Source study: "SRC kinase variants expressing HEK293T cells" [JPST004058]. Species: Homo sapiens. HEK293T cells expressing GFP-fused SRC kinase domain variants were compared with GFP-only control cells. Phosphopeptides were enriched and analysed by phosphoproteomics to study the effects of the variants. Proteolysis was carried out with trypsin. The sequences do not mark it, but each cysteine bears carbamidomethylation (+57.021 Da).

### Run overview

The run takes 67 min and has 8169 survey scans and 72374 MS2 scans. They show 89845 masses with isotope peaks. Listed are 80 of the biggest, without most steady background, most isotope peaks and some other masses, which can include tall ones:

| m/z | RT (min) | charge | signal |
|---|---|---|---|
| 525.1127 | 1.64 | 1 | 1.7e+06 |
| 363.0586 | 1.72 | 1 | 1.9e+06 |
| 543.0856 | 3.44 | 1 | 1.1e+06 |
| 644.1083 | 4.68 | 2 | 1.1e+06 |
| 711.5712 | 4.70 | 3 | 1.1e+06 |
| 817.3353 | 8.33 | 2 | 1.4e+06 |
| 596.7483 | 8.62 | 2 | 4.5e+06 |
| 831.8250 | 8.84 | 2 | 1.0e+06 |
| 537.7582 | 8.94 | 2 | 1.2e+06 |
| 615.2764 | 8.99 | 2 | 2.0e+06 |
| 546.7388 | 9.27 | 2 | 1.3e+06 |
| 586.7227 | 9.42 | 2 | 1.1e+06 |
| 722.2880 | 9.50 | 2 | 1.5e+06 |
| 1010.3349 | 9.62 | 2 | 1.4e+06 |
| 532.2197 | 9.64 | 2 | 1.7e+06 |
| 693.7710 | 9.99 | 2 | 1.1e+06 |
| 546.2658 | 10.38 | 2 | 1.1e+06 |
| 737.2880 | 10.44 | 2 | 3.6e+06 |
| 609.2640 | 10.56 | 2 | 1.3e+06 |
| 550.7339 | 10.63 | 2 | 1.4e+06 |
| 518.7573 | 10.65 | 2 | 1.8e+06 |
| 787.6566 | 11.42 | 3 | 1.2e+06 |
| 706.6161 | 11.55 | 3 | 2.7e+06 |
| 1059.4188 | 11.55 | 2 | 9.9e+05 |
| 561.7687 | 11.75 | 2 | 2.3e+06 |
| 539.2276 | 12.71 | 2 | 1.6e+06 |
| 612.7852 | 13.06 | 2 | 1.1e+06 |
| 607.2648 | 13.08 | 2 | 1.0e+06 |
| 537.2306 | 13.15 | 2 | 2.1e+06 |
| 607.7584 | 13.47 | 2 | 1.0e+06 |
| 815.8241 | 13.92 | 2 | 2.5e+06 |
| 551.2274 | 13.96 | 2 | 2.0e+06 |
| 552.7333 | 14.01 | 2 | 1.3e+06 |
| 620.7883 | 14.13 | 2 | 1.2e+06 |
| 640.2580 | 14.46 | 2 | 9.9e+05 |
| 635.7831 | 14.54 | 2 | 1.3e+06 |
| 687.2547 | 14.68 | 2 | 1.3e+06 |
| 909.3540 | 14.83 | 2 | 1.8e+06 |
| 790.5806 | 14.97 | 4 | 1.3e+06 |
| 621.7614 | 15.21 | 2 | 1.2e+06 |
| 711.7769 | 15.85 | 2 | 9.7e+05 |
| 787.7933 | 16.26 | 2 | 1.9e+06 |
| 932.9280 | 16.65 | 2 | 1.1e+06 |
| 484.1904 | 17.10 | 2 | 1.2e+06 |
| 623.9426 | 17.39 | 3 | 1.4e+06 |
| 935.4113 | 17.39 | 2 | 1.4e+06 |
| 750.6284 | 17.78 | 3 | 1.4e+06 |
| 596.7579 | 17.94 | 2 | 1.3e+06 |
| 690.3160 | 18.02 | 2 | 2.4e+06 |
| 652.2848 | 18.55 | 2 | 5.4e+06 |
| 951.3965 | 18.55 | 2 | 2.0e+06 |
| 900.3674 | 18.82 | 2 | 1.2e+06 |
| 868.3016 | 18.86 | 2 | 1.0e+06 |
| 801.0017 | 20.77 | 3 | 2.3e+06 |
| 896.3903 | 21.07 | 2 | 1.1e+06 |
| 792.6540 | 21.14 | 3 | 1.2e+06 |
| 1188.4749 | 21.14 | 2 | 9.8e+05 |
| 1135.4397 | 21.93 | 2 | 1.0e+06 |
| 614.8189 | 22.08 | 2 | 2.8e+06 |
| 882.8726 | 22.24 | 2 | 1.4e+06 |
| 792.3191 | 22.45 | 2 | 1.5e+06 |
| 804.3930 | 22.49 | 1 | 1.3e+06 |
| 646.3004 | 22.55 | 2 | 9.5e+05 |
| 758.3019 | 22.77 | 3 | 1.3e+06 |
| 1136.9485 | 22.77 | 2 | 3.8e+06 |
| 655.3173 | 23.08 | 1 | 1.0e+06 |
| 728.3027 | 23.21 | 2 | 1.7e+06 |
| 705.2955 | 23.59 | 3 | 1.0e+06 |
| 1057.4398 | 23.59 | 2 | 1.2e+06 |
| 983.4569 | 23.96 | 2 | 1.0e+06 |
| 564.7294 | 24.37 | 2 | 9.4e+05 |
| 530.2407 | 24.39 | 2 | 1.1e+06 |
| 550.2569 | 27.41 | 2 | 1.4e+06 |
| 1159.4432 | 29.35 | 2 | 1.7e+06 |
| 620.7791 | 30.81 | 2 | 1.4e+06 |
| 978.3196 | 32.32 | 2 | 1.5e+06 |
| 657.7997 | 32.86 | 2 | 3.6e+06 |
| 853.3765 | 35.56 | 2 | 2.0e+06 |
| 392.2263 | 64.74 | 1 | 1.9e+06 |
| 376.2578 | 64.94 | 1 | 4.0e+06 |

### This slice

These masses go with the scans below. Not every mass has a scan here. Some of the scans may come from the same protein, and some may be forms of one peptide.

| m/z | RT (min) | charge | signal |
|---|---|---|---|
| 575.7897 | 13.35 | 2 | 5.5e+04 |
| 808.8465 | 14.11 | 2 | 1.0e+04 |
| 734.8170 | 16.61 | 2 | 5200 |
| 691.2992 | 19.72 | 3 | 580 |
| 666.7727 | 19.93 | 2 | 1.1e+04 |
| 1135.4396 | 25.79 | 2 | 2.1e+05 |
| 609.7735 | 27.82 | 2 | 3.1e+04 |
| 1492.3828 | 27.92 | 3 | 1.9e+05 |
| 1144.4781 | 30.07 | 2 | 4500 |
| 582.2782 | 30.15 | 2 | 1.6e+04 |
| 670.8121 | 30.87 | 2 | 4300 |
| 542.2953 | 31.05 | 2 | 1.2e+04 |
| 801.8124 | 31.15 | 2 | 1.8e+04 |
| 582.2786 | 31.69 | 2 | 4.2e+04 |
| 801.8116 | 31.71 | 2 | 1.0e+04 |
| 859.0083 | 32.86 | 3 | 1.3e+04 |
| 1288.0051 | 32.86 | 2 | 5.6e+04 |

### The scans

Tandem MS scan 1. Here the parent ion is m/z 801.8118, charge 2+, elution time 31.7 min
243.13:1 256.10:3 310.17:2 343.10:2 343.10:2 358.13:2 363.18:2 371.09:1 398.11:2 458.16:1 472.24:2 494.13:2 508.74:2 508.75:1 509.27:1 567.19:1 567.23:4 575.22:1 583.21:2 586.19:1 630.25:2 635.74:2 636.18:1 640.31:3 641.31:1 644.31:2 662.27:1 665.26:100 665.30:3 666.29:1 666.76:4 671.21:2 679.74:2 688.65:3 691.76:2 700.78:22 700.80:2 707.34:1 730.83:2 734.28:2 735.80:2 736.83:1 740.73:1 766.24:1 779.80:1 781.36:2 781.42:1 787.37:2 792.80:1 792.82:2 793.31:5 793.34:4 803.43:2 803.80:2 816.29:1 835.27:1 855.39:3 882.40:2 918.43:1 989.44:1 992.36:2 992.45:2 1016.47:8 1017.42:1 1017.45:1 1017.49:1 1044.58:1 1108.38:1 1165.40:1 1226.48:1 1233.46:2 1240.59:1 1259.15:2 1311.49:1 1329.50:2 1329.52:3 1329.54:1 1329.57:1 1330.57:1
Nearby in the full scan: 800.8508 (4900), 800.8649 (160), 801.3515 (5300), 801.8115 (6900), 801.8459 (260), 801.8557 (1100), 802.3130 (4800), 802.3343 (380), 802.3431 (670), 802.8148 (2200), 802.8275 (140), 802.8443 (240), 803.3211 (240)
Suggested sequence: DSAPY[+79.9663]GEYGSWYK, 99%
Protein: Kinesin light chain 2 (KLC2, Q9H0B6)
Annotation: 398.11 [internal PY[+79.9663]G]; 640.31 [y5]; 665.26 [y10^2]; 671.21 [b6]; 700.78 [y11^2]; 792.80 [precursor-18^2]; 793.31 [precursor-17^2]; 989.44 [y8]; 1329.52 [y10]

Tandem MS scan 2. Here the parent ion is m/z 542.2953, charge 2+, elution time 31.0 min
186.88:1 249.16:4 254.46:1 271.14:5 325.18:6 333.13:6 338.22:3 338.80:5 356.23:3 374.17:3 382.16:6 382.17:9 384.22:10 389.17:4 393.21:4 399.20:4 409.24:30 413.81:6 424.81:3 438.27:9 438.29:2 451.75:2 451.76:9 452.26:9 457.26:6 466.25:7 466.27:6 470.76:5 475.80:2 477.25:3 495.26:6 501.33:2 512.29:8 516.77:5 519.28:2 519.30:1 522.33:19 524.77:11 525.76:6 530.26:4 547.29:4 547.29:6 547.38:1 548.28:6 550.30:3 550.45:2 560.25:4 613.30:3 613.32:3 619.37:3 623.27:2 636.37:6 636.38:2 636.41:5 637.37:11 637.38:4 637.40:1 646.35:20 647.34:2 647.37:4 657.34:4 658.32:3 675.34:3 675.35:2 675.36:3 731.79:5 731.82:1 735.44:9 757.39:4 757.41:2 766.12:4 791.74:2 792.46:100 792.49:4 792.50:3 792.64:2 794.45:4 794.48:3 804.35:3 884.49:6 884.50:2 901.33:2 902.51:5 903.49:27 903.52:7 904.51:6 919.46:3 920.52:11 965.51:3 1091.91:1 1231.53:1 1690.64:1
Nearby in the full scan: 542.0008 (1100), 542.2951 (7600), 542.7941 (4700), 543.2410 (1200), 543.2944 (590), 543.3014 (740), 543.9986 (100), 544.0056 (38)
Suggested sequence: YQGVNLYVK, 99%
Protein: Polyadenylate-binding protein 1 (PABPC1, P11940) (or a close relative)
Annotation: 384.22 [internal GVNL]; 409.24 [y3]; 522.33 [y4]; 636.37 [y5]; 657.34 [b6-18]; 658.32 [b6-17]; 675.35 [b6]; 735.44 [y6]; 792.46 [y7]; 903.49 [y8-17]; 919.46 [b8-18]; 920.52 [y8]

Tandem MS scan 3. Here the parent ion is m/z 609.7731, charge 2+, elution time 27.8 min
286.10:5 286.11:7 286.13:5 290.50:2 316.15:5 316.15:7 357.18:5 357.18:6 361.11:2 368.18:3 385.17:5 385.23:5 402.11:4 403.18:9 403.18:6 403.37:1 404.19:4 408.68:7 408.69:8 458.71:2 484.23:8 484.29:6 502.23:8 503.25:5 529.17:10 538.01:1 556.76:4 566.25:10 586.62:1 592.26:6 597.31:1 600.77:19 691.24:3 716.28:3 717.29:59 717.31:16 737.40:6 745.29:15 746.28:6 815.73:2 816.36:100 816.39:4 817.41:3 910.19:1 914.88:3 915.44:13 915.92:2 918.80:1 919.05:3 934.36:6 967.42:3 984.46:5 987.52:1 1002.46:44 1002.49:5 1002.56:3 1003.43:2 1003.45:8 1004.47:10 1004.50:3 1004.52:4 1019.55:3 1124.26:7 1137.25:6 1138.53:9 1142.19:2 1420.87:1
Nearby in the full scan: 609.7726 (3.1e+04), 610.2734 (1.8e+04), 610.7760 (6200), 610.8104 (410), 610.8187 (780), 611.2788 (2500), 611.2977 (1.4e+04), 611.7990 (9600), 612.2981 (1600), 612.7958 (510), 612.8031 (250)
Suggested sequence: SESVVY[+79.9663]ADIR, 99%
Protein: Myelin protein zero-like protein 1 (MPZL1, O95297)
Annotation: 286.10 [b3-18]; 316.15 [internal ESV]; 385.17 [b4-18]; 385.23 [y3-18]; 403.18 [b4]; 408.69 [y6^2]; 484.23 [b5-18]; 600.77 [precursor-18^2]; 717.29 [y5]; 745.29 [b6]; 816.36 [y6]; 915.44 [y7]; 984.46 [y8-18]; 1002.46 [y8]

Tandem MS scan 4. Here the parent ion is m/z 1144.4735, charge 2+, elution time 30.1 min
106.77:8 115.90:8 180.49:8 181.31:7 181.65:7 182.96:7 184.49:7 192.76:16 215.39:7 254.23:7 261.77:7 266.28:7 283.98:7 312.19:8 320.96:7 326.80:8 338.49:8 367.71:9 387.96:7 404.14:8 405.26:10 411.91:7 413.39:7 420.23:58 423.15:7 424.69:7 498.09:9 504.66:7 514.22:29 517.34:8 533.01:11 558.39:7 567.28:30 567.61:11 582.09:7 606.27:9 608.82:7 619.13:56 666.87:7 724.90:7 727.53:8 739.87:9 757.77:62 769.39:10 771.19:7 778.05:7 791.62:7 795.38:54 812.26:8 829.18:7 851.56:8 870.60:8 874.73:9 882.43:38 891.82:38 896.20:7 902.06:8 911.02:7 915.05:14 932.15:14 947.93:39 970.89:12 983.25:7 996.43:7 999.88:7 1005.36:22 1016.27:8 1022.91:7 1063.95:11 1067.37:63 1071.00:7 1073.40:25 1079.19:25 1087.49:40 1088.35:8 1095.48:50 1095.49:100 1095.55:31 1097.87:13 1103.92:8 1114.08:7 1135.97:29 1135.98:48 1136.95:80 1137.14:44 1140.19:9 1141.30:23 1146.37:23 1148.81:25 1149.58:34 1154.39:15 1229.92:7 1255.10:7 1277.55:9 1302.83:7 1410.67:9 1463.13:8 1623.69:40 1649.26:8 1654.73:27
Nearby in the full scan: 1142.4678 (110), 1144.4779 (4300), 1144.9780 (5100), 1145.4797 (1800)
Suggested sequence: RTGS[+79.9663]NIS[+79.9663]GASSDISLDEQYK, 15% or RTGSNIS[+79.9663]GAS[+79.9663]SDISLDEQYK, 10% or RTGSNIS[+79.9663]GASS[+79.9663]DISLDEQYK, 10% or RTGSNISGAS[+79.9663]S[+79.9663]DISLDEQYK, 5%
Protein: Oxysterol-binding protein 1 (OSBP, P22059), if the peptide is right
Annotation for the first candidate: 567.28 [y4]; 795.38 [y6]; 882.43 [y7]; 1073.40 [b10-18]; 1095.49 [precursor-98^2]; 1135.97 [precursor-17^2]; 1623.69 [b16-98]

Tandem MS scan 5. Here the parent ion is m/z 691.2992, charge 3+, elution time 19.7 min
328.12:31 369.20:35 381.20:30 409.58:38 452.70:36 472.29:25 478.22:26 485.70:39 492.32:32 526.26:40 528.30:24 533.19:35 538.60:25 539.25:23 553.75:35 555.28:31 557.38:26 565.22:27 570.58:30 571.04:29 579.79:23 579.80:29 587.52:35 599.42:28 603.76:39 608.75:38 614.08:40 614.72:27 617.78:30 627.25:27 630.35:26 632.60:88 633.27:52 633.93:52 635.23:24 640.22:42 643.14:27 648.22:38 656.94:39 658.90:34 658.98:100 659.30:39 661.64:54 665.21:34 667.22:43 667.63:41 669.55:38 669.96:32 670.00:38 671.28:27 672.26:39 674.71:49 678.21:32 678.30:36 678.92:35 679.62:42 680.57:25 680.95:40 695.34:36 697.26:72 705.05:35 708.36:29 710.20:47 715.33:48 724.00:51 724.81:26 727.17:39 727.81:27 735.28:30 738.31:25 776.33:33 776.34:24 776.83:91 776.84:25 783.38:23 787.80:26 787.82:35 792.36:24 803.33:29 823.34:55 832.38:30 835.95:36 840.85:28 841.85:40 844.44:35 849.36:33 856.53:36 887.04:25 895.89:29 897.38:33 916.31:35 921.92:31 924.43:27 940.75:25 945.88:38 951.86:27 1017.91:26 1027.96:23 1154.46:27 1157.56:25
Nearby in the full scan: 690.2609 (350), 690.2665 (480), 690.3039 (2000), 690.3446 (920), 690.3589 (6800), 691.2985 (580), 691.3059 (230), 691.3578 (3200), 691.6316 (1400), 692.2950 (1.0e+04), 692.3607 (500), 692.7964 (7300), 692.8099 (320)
Suggested sequence: S[+79.9663]RSSHS[+79.9663]LPSEASSQPQVK, 25% or SRSS[+79.9663]HS[+79.9663]LPSEASSQPQVK, 10% or SRS[+79.9663]SHS[+79.9663]LPSEASSQPQVK, 10%
Protein: Synaptojanin-1 (SYNJ1, O43426), if the peptide is right
Annotation for the first candidate: 614.72 [b10^2]; 635.23 [b5]; 844.44 [y8]; 1157.56 [y11]

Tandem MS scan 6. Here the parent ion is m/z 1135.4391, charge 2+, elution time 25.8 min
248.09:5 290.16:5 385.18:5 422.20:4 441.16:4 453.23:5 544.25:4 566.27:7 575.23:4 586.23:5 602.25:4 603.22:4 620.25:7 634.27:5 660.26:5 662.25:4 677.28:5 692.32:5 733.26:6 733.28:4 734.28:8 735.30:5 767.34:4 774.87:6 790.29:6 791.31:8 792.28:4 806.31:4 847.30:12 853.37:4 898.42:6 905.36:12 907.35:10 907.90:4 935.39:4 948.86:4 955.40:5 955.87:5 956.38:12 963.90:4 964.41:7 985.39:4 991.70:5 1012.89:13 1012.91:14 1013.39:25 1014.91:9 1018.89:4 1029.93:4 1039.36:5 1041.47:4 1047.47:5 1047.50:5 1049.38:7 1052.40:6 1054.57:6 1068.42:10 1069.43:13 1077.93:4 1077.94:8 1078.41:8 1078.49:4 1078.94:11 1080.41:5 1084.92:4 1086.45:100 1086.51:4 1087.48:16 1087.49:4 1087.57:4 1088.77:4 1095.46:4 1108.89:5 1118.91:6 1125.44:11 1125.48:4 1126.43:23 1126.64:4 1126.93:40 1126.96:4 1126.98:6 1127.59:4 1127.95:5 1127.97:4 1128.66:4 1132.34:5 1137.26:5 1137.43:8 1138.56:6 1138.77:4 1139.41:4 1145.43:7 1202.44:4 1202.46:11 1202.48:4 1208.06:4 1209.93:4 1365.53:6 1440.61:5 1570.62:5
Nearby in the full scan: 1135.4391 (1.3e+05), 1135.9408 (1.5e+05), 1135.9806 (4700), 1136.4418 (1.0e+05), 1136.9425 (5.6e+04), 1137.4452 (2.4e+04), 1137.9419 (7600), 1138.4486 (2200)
Suggested sequence: NMGGPYGGGNYGPGGSGGS[+79.9663]GGYGGR, 75% or NMGGPYGGGNYGPGGSGGSGGY[+79.9663]GGR, 20%
Protein: Heterogeneous nuclear ribonucleoproteins A2/B1 (HNRNPA2B1, P22626)
Annotation for the first candidate: 566.27 [y6]; 602.25 [b6-18]; 603.22 [b6-17]; 620.25 [b6]; 634.27 [y15-98^2]; 677.28 [b7]; 692.32 [y8-98]; 733.26 [y7]; 734.28 [b8]; 790.29 [y8]; 791.31 [b9]; 847.30 [y9]; 905.36 [b10]; 907.35 [y20^2]; 935.39 [y22-98^2]; 955.87 [y21^2]; 963.90 [y23-98^2]; 1012.89 [y23^2]; 1013.39 [y23^2 M+1]; 1047.47 [y13-98]; 1068.42 [b11]; 1069.43 [y24-18^2]; 1078.41 [y24^2]; 1086.45 [precursor-98^2]; 1125.44 [b12]; 1126.43 [precursor-18^2]; 1126.93 [precursor-17^2]; 1145.43 [y13]; 1202.46 [y14]; 1365.53 [y15]

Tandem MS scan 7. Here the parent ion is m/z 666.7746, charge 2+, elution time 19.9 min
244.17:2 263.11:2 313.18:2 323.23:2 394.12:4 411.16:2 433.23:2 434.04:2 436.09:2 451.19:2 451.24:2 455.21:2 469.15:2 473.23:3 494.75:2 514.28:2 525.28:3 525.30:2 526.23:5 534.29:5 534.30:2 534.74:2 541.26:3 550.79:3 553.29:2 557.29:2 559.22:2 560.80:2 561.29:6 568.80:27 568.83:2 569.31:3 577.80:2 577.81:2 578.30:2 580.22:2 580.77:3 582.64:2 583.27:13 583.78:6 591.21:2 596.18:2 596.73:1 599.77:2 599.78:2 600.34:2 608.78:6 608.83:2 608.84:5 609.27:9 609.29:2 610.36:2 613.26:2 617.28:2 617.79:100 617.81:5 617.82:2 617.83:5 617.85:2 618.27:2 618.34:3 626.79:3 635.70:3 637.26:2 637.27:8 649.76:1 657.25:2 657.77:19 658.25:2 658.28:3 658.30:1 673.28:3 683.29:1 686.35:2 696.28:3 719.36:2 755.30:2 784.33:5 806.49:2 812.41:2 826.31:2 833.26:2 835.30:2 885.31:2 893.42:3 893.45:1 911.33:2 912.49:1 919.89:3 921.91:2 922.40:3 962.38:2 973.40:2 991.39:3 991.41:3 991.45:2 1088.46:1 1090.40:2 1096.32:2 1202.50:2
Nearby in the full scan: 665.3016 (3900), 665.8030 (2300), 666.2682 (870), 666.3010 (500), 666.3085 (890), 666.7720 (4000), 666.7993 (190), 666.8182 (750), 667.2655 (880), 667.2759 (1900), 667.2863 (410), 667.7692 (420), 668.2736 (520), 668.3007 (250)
Suggested sequence: S[+79.9663]PQRFPES[+79.9663]PK, 99%
Protein: Ankyrin repeat domain-containing protein 11 (ANKRD11, Q6UB99)
Annotation: 313.18 [y3-98]; 411.16 [y3]; 451.24 [b4-98]; 526.23 [y8-17^2]; 534.29 [y9-98^2]; 534.74 [y8^2]; 583.27 [y9^2]; 617.79 [precursor-98^2]; 637.26 [y5]; 657.77 [precursor-18^2]; 686.35 [y6-98]; 696.28 [b5]; 784.33 [y6]; 991.41 [b8-98]; 1088.46 [b9-98]

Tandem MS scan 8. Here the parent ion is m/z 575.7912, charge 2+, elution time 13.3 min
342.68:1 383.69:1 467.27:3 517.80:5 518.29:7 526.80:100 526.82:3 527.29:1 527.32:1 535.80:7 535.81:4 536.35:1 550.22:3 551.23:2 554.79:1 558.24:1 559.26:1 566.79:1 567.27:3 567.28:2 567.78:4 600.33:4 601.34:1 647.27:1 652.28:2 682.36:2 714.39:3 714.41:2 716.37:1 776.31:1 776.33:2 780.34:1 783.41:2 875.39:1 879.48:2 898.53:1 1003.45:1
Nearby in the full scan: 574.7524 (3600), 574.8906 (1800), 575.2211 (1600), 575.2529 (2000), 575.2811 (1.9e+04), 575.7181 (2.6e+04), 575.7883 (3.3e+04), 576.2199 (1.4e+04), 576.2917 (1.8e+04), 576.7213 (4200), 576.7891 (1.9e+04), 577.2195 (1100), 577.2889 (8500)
Suggested sequence: RIS[+79.9663]QSQPVR, 95%
Protein: E3 ubiquitin-protein ligase UBR5 (UBR5, O95071)
Annotation: 467.27 [b4-98]; 526.80 [precursor-98^2]; 566.79 [precursor-18^2]; 567.27 [precursor-17^2]; 567.78 [precursor-17^2 M+1]; 652.28 [b5]; 682.36 [b6-98]; 714.39 [y6]; 780.34 [b6]; 783.41 [y7-98]

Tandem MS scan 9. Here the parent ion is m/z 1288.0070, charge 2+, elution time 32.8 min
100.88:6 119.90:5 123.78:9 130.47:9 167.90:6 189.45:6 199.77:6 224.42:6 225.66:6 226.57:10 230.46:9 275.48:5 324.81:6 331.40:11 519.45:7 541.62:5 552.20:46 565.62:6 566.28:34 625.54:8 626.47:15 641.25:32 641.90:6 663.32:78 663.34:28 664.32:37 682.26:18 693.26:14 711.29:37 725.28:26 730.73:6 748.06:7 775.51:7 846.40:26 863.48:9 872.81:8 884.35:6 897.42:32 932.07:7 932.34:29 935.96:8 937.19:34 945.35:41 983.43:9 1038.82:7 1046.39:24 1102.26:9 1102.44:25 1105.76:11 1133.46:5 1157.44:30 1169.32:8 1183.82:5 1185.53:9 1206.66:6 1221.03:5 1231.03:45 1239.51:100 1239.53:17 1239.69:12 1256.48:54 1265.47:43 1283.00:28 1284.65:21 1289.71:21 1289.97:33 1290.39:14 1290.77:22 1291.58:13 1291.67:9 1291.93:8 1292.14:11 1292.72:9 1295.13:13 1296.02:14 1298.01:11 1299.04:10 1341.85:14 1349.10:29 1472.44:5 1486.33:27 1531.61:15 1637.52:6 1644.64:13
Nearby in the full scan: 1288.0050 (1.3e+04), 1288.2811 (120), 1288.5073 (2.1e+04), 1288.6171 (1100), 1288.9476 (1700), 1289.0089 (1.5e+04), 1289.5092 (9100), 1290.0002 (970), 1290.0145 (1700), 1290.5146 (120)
Suggested sequence: GFGDGYNGYGGGPGGGNFGGS[+79.9663]PGYGGGR, 90%
Protein: Heterogeneous nuclear ribonucleoproteins A2/B1 (HNRNPA2B1, P22626)
Annotation: 663.32 [y7]; 693.26 [b7-18]; 711.29 [b7]; 846.40 [y10-98]; 1102.44 [b12]; 1157.44 [y25^2]; 1256.48 [b14]; 1644.64 [y19]

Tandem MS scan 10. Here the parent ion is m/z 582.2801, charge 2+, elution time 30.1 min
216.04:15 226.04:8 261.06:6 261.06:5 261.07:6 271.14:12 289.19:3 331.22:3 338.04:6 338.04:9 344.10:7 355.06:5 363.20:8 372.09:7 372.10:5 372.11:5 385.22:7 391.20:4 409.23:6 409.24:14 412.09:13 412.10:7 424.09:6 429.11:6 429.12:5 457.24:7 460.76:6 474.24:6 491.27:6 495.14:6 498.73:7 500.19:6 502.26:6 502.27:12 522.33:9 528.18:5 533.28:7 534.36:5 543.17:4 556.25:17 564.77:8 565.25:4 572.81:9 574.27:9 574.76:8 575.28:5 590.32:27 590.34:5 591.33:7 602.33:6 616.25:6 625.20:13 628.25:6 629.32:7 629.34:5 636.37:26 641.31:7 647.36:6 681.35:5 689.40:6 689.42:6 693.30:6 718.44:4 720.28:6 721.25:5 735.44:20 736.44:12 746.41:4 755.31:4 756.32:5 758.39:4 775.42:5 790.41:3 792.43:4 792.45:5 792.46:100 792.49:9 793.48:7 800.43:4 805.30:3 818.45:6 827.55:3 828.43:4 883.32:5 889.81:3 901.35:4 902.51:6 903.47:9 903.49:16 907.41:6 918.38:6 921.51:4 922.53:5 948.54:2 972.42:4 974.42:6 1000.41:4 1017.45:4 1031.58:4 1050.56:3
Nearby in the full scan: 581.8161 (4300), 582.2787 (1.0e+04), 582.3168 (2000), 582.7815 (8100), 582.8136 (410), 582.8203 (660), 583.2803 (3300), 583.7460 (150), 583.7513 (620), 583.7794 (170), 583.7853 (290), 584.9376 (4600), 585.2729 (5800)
Against scan 2, this peptide measures about 79.97 Da heavier. Shared peaks include scan 2's y3, y4, y5, y6 and y7. Shifted by that mass: scan 2's b6 to 755.31.
Suggested sequence: Y[+79.9663]QGVNLYVK, 99%
Protein: Polyadenylate-binding protein 1 (PABPC1, P11940) (or a close relative)
Annotation: 216.04 [a1]; 344.10 [a2]; 372.10 [b2]; 391.20 [internal NLY]; 409.24 [y3]; 412.10 [b3-17]; 429.12 [b3]; 460.76 [y8^2]; 500.19 [a4]; 522.33 [y4]; 528.18 [b4]; 533.28 [precursor-98^2]; 625.20 [b5-17]; 636.37 [y5]; 735.44 [y6]; 755.31 [b6]; 792.46 [y7]; 901.35 [b7-17]; 903.49 [y8-17]; 918.38 [b7]; 1000.41 [b8-17]; 1017.45 [b8]

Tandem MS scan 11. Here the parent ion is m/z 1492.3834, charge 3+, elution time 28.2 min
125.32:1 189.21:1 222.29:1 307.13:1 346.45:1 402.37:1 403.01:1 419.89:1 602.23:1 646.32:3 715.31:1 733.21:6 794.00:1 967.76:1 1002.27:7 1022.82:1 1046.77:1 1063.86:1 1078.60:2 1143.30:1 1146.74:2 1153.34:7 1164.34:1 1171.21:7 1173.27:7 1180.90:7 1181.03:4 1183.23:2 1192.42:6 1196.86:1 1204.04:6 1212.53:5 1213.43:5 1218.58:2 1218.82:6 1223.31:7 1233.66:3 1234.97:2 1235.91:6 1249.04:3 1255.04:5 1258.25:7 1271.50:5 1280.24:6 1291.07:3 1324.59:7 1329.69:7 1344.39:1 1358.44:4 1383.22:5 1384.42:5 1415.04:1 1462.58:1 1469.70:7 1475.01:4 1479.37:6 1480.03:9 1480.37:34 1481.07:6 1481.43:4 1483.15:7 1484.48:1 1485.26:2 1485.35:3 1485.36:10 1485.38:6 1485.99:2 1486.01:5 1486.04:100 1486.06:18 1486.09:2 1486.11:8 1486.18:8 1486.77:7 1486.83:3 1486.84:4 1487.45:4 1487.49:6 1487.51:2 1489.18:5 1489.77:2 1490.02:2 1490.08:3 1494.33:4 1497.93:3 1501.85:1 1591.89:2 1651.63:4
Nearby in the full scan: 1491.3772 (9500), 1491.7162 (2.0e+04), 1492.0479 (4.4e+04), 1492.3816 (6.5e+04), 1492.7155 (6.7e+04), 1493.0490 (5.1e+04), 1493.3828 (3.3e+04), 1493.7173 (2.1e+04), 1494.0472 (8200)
Suggested sequence: unknown

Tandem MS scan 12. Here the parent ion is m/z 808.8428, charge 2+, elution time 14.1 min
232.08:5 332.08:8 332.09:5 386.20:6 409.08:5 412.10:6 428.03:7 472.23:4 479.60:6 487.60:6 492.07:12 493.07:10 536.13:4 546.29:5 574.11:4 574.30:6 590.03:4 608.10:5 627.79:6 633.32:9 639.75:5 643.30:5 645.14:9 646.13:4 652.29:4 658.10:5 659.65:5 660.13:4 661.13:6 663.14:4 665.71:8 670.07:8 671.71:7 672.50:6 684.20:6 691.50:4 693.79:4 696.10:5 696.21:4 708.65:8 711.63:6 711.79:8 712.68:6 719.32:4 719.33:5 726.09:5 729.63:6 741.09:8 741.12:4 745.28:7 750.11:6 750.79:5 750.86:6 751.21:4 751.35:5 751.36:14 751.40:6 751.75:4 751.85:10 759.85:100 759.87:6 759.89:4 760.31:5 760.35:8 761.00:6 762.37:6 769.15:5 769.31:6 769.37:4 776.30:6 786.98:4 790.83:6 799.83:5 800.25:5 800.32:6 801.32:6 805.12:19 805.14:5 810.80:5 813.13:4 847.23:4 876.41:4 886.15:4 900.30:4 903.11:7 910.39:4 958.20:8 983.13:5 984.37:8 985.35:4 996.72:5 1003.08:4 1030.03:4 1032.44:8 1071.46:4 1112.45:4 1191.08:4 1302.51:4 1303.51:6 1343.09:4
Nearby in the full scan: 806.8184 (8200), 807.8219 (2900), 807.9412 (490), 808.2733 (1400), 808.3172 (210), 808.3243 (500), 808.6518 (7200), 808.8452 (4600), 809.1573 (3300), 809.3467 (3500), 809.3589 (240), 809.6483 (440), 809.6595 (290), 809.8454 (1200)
Suggested sequence: KADATSS[+79.9663]QDSELER, 45% or KADATS[+79.9663]SQDSELER, 25% or KADAT[+79.9663]SSQDSELER, 20%
Protein: Protein phosphatase EYA3 (EYA3, Q99504)
Annotation for the first candidate: 386.20 [b4]; 546.29 [y4]; 633.32 [y5]; 643.30 [b7-98]; 759.85 [precursor-98^2]; 799.83 [precursor-18^2]; 800.32 [precursor-17^2]; 876.41 [y7]; 984.37 [b9]; 1302.51 [y11]; 1303.51 [y11 M+1]

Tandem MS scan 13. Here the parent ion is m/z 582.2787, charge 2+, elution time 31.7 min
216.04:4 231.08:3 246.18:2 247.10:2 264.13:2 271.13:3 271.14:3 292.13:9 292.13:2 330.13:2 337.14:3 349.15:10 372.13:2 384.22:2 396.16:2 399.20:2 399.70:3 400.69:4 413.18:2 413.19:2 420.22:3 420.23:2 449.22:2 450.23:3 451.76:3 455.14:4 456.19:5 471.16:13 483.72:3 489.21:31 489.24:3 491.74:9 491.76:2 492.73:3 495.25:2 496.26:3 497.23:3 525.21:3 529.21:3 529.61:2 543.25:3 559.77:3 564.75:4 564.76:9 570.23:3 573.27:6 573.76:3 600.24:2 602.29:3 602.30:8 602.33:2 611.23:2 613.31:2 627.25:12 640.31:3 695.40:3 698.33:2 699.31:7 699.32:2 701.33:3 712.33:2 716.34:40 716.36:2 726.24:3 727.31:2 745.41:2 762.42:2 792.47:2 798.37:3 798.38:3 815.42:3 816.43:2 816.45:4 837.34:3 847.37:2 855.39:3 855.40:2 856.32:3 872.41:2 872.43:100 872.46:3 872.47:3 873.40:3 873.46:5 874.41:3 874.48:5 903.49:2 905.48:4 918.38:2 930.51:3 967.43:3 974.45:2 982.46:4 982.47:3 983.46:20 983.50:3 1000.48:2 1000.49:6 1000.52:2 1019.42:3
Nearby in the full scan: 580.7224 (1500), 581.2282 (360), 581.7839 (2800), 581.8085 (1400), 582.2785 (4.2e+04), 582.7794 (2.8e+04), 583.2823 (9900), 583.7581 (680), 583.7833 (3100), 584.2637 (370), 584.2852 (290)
Against scan 2, the neutral mass is about 79.97 Da heavier. Moved by the same mass: scan 2's y3 to 489.21, y4 to 602.30, y5 to 716.34, y6 to 815.42, y7 to 872.43.
Suggested sequence: YQGVNLY[+79.9663]VK, 99%
Protein: Polyadenylate-binding protein 1 (PABPC1, P11940) (or a close relative)
Annotation: 216.04 [imm(Y(ph))]; 246.18 [y2]; 264.13 [a2]; 271.14 [internal GVN]; 292.13 [b2]; 349.15 [b3]; 384.22 [internal GVNL]; 399.20 [internal QGVN]; 399.70 [y6-17^2]; 456.19 [internal LY[+79.9663]V]; 471.16 [internal NLY[+79.9663]]; 489.21 [y3]; 570.23 [internal VNLY[+79.9663]]; 573.27 [precursor-18^2]; 573.76 [precursor-17^2]; 602.30 [y4]; 699.31 [y5-17]; 716.34 [y5]; 798.38 [y6-17]; 815.42 [y6]; 855.40 [y7-17]; 872.43 [y7]; 918.38 [b7]; 983.46 [y8-17]; 1000.49 [y8]

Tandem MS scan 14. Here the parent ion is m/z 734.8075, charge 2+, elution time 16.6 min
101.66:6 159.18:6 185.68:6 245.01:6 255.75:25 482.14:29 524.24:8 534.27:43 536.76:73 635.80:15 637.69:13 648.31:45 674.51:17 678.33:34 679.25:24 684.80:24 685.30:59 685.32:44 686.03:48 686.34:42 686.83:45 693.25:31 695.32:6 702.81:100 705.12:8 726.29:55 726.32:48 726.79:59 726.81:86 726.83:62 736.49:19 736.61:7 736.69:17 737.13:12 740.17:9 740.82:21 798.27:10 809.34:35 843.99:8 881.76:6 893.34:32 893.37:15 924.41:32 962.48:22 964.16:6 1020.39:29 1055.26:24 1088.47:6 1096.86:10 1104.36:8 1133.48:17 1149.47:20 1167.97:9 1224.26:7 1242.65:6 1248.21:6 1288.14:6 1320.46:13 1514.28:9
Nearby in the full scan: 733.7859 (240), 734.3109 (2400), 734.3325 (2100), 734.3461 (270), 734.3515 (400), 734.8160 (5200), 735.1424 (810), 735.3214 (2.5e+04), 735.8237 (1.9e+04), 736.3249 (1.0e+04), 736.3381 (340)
Suggested sequence: [-17.0265]-QAHLTNQY[+79.9663]M[+15.9949]QR, 90%
Protein: Polyadenylate-binding protein 1 (PABPC1, P11940)
Annotation: 534.27 [b5]; 648.31 [b6]; 693.25 [y4]; 702.81 [precursor-64^2]; 726.29 [precursor-17^2]; 726.79 [precursor-17^2 M+1]; 1149.47 [y8]

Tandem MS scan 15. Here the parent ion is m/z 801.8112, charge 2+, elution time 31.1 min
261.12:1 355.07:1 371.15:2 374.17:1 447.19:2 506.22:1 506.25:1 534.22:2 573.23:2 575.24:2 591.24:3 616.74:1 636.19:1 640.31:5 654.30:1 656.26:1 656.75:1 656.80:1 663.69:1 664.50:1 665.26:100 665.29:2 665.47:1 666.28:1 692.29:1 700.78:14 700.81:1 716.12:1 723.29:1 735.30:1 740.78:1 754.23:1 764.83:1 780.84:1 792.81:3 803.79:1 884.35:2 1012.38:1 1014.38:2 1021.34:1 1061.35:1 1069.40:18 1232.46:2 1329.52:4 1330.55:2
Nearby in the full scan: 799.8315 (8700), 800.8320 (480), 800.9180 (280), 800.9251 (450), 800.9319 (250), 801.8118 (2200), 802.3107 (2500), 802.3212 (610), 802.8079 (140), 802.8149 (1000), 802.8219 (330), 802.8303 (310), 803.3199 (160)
Same precursor as scan 1. A modification may sit on another residue here, which would move the fragments between the two sites. Shared peaks include that scan's y5, y10, y10^2 and y11^2.
Suggested sequence: DSAPYGEY[+79.9663]GSWYK, 98%
Protein: Kinesin light chain 2 (KLC2, Q9H0B6)
Annotation: 261.12 [internal PY]; 371.15 [b4]; 447.19 [internal PYGE]; 506.22 [a5]; 534.22 [b5]; 573.23 [b6-18]; 591.24 [b6]; 616.74 [y9^2]; 640.31 [y5]; 656.26 [y10-18^2]; 656.75 [y10-17^2]; 665.26 [y10^2]; 700.78 [y11^2]; 735.30 [y12-18^2]; 792.81 [precursor-18^2]; 1012.38 [y7]; 1069.40 [y8]; 1232.46 [y9]; 1329.52 [y10]

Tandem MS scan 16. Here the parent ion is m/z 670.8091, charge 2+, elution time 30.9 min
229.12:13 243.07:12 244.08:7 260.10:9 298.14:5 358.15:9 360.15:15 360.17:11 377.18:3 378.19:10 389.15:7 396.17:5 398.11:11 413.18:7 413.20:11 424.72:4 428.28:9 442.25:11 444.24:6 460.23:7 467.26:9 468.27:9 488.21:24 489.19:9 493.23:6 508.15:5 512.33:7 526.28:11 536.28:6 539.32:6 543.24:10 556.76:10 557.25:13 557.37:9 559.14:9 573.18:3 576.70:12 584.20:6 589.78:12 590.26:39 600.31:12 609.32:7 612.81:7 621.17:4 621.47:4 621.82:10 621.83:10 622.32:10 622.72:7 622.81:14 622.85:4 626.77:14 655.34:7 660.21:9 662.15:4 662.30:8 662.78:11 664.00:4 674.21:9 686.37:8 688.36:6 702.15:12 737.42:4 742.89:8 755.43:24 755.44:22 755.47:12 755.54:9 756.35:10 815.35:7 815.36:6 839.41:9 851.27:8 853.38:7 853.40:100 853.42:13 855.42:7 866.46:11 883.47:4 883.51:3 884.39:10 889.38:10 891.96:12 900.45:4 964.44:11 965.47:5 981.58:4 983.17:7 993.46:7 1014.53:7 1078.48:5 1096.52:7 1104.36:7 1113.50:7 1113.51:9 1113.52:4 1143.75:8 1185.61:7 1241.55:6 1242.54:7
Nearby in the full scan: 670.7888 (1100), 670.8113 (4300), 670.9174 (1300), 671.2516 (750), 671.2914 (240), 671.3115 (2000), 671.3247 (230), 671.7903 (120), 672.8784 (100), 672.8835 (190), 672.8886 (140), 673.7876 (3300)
Suggested sequence: VEMQPTELVS[+79.9663]K, 99%
Protein: Band 4.1-like protein 2 (EPB41L2, O43491)
Annotation: 229.12 [b2]; 360.15 [b3]; 389.15 [internal EMQ]; 413.18 [y3]; 428.28 [y4-98]; 442.25 [y8-98^2]; 488.21 [b4]; 556.76 [y9^2]; 621.83 [precursor-98^2]; 662.30 [precursor-17^2]; 755.43 [y7-98]; 756.35 [y6]; 815.36 [b7]; 853.40 [y7]; 883.47 [y8-98]; 964.44 [y8-17]; 1014.53 [y9-98]; 1096.52 [b10-98]; 1241.55 [y10]

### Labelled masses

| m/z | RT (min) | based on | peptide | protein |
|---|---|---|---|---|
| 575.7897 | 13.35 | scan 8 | RIS[+79.9663]QSQPVR | UBR5 |
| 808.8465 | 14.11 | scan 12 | KADATSS[+79.9663]QDSELER (site uncertain) | EYA3 |
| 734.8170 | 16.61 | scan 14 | [-17.0265]-QAHLTNQY[+79.9663]M[+15.9949]QR | PABPC1 |
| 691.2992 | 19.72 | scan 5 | S[+79.9663]RSSHS[+79.9663]LPSEASSQPQVK (only a guess) | SYNJ1, if the peptide is right |
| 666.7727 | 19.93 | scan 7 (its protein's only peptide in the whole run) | S[+79.9663]PQRFPES[+79.9663]PK | ANKRD11 (rests on one peptide) |
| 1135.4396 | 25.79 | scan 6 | NMGGPYGGGNYGPGGSGGS[+79.9663]GGYGGR (site uncertain) | HNRNPA2B1 |
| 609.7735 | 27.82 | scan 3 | SESVVY[+79.9663]ADIR | MPZL1 |
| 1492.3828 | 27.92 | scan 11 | not assigned | - |
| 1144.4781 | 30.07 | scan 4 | RTGS[+79.9663]NIS[+79.9663]GASSDISLDEQYK (only a guess) | OSBP, if the peptide is right |
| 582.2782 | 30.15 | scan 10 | Y[+79.9663]QGVNLYVK | PABPC1 (or a close relative) |
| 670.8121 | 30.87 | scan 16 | VEMQPTELVS[+79.9663]K | EPB41L2 |
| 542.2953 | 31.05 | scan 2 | YQGVNLYVK | PABPC1 (or a close relative) |
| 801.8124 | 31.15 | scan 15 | DSAPYGEY[+79.9663]GSWYK | KLC2 |
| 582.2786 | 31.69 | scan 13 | YQGVNLY[+79.9663]VK | PABPC1 (or a close relative) |
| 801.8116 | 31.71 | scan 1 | DSAPY[+79.9663]GEYGSWYK | KLC2 |
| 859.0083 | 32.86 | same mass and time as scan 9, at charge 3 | GFGDGYNGYGGGPGGGNFGGS[+79.9663]PGYGGGR | HNRNPA2B1 |
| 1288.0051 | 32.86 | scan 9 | GFGDGYNGYGGGPGGGNFGGS[+79.9663]PGYGGGR | HNRNPA2B1 |

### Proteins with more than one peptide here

- Scans 2, 10, 13 and 14: 2 peptides of Polyadenylate-binding protein 1 (PABPC1, P11940). These scans cover residues 291-299 and 375-385 of its 636 residues. 1 of the peptides could also come from a close relative.
- Scans 6 and 9: 2 peptides of Heterogeneous nuclear ribonucleoproteins A2/B1 (HNRNPA2B1, P22626). These scans cover residues 239-266 and 326-350 of its 353 residues.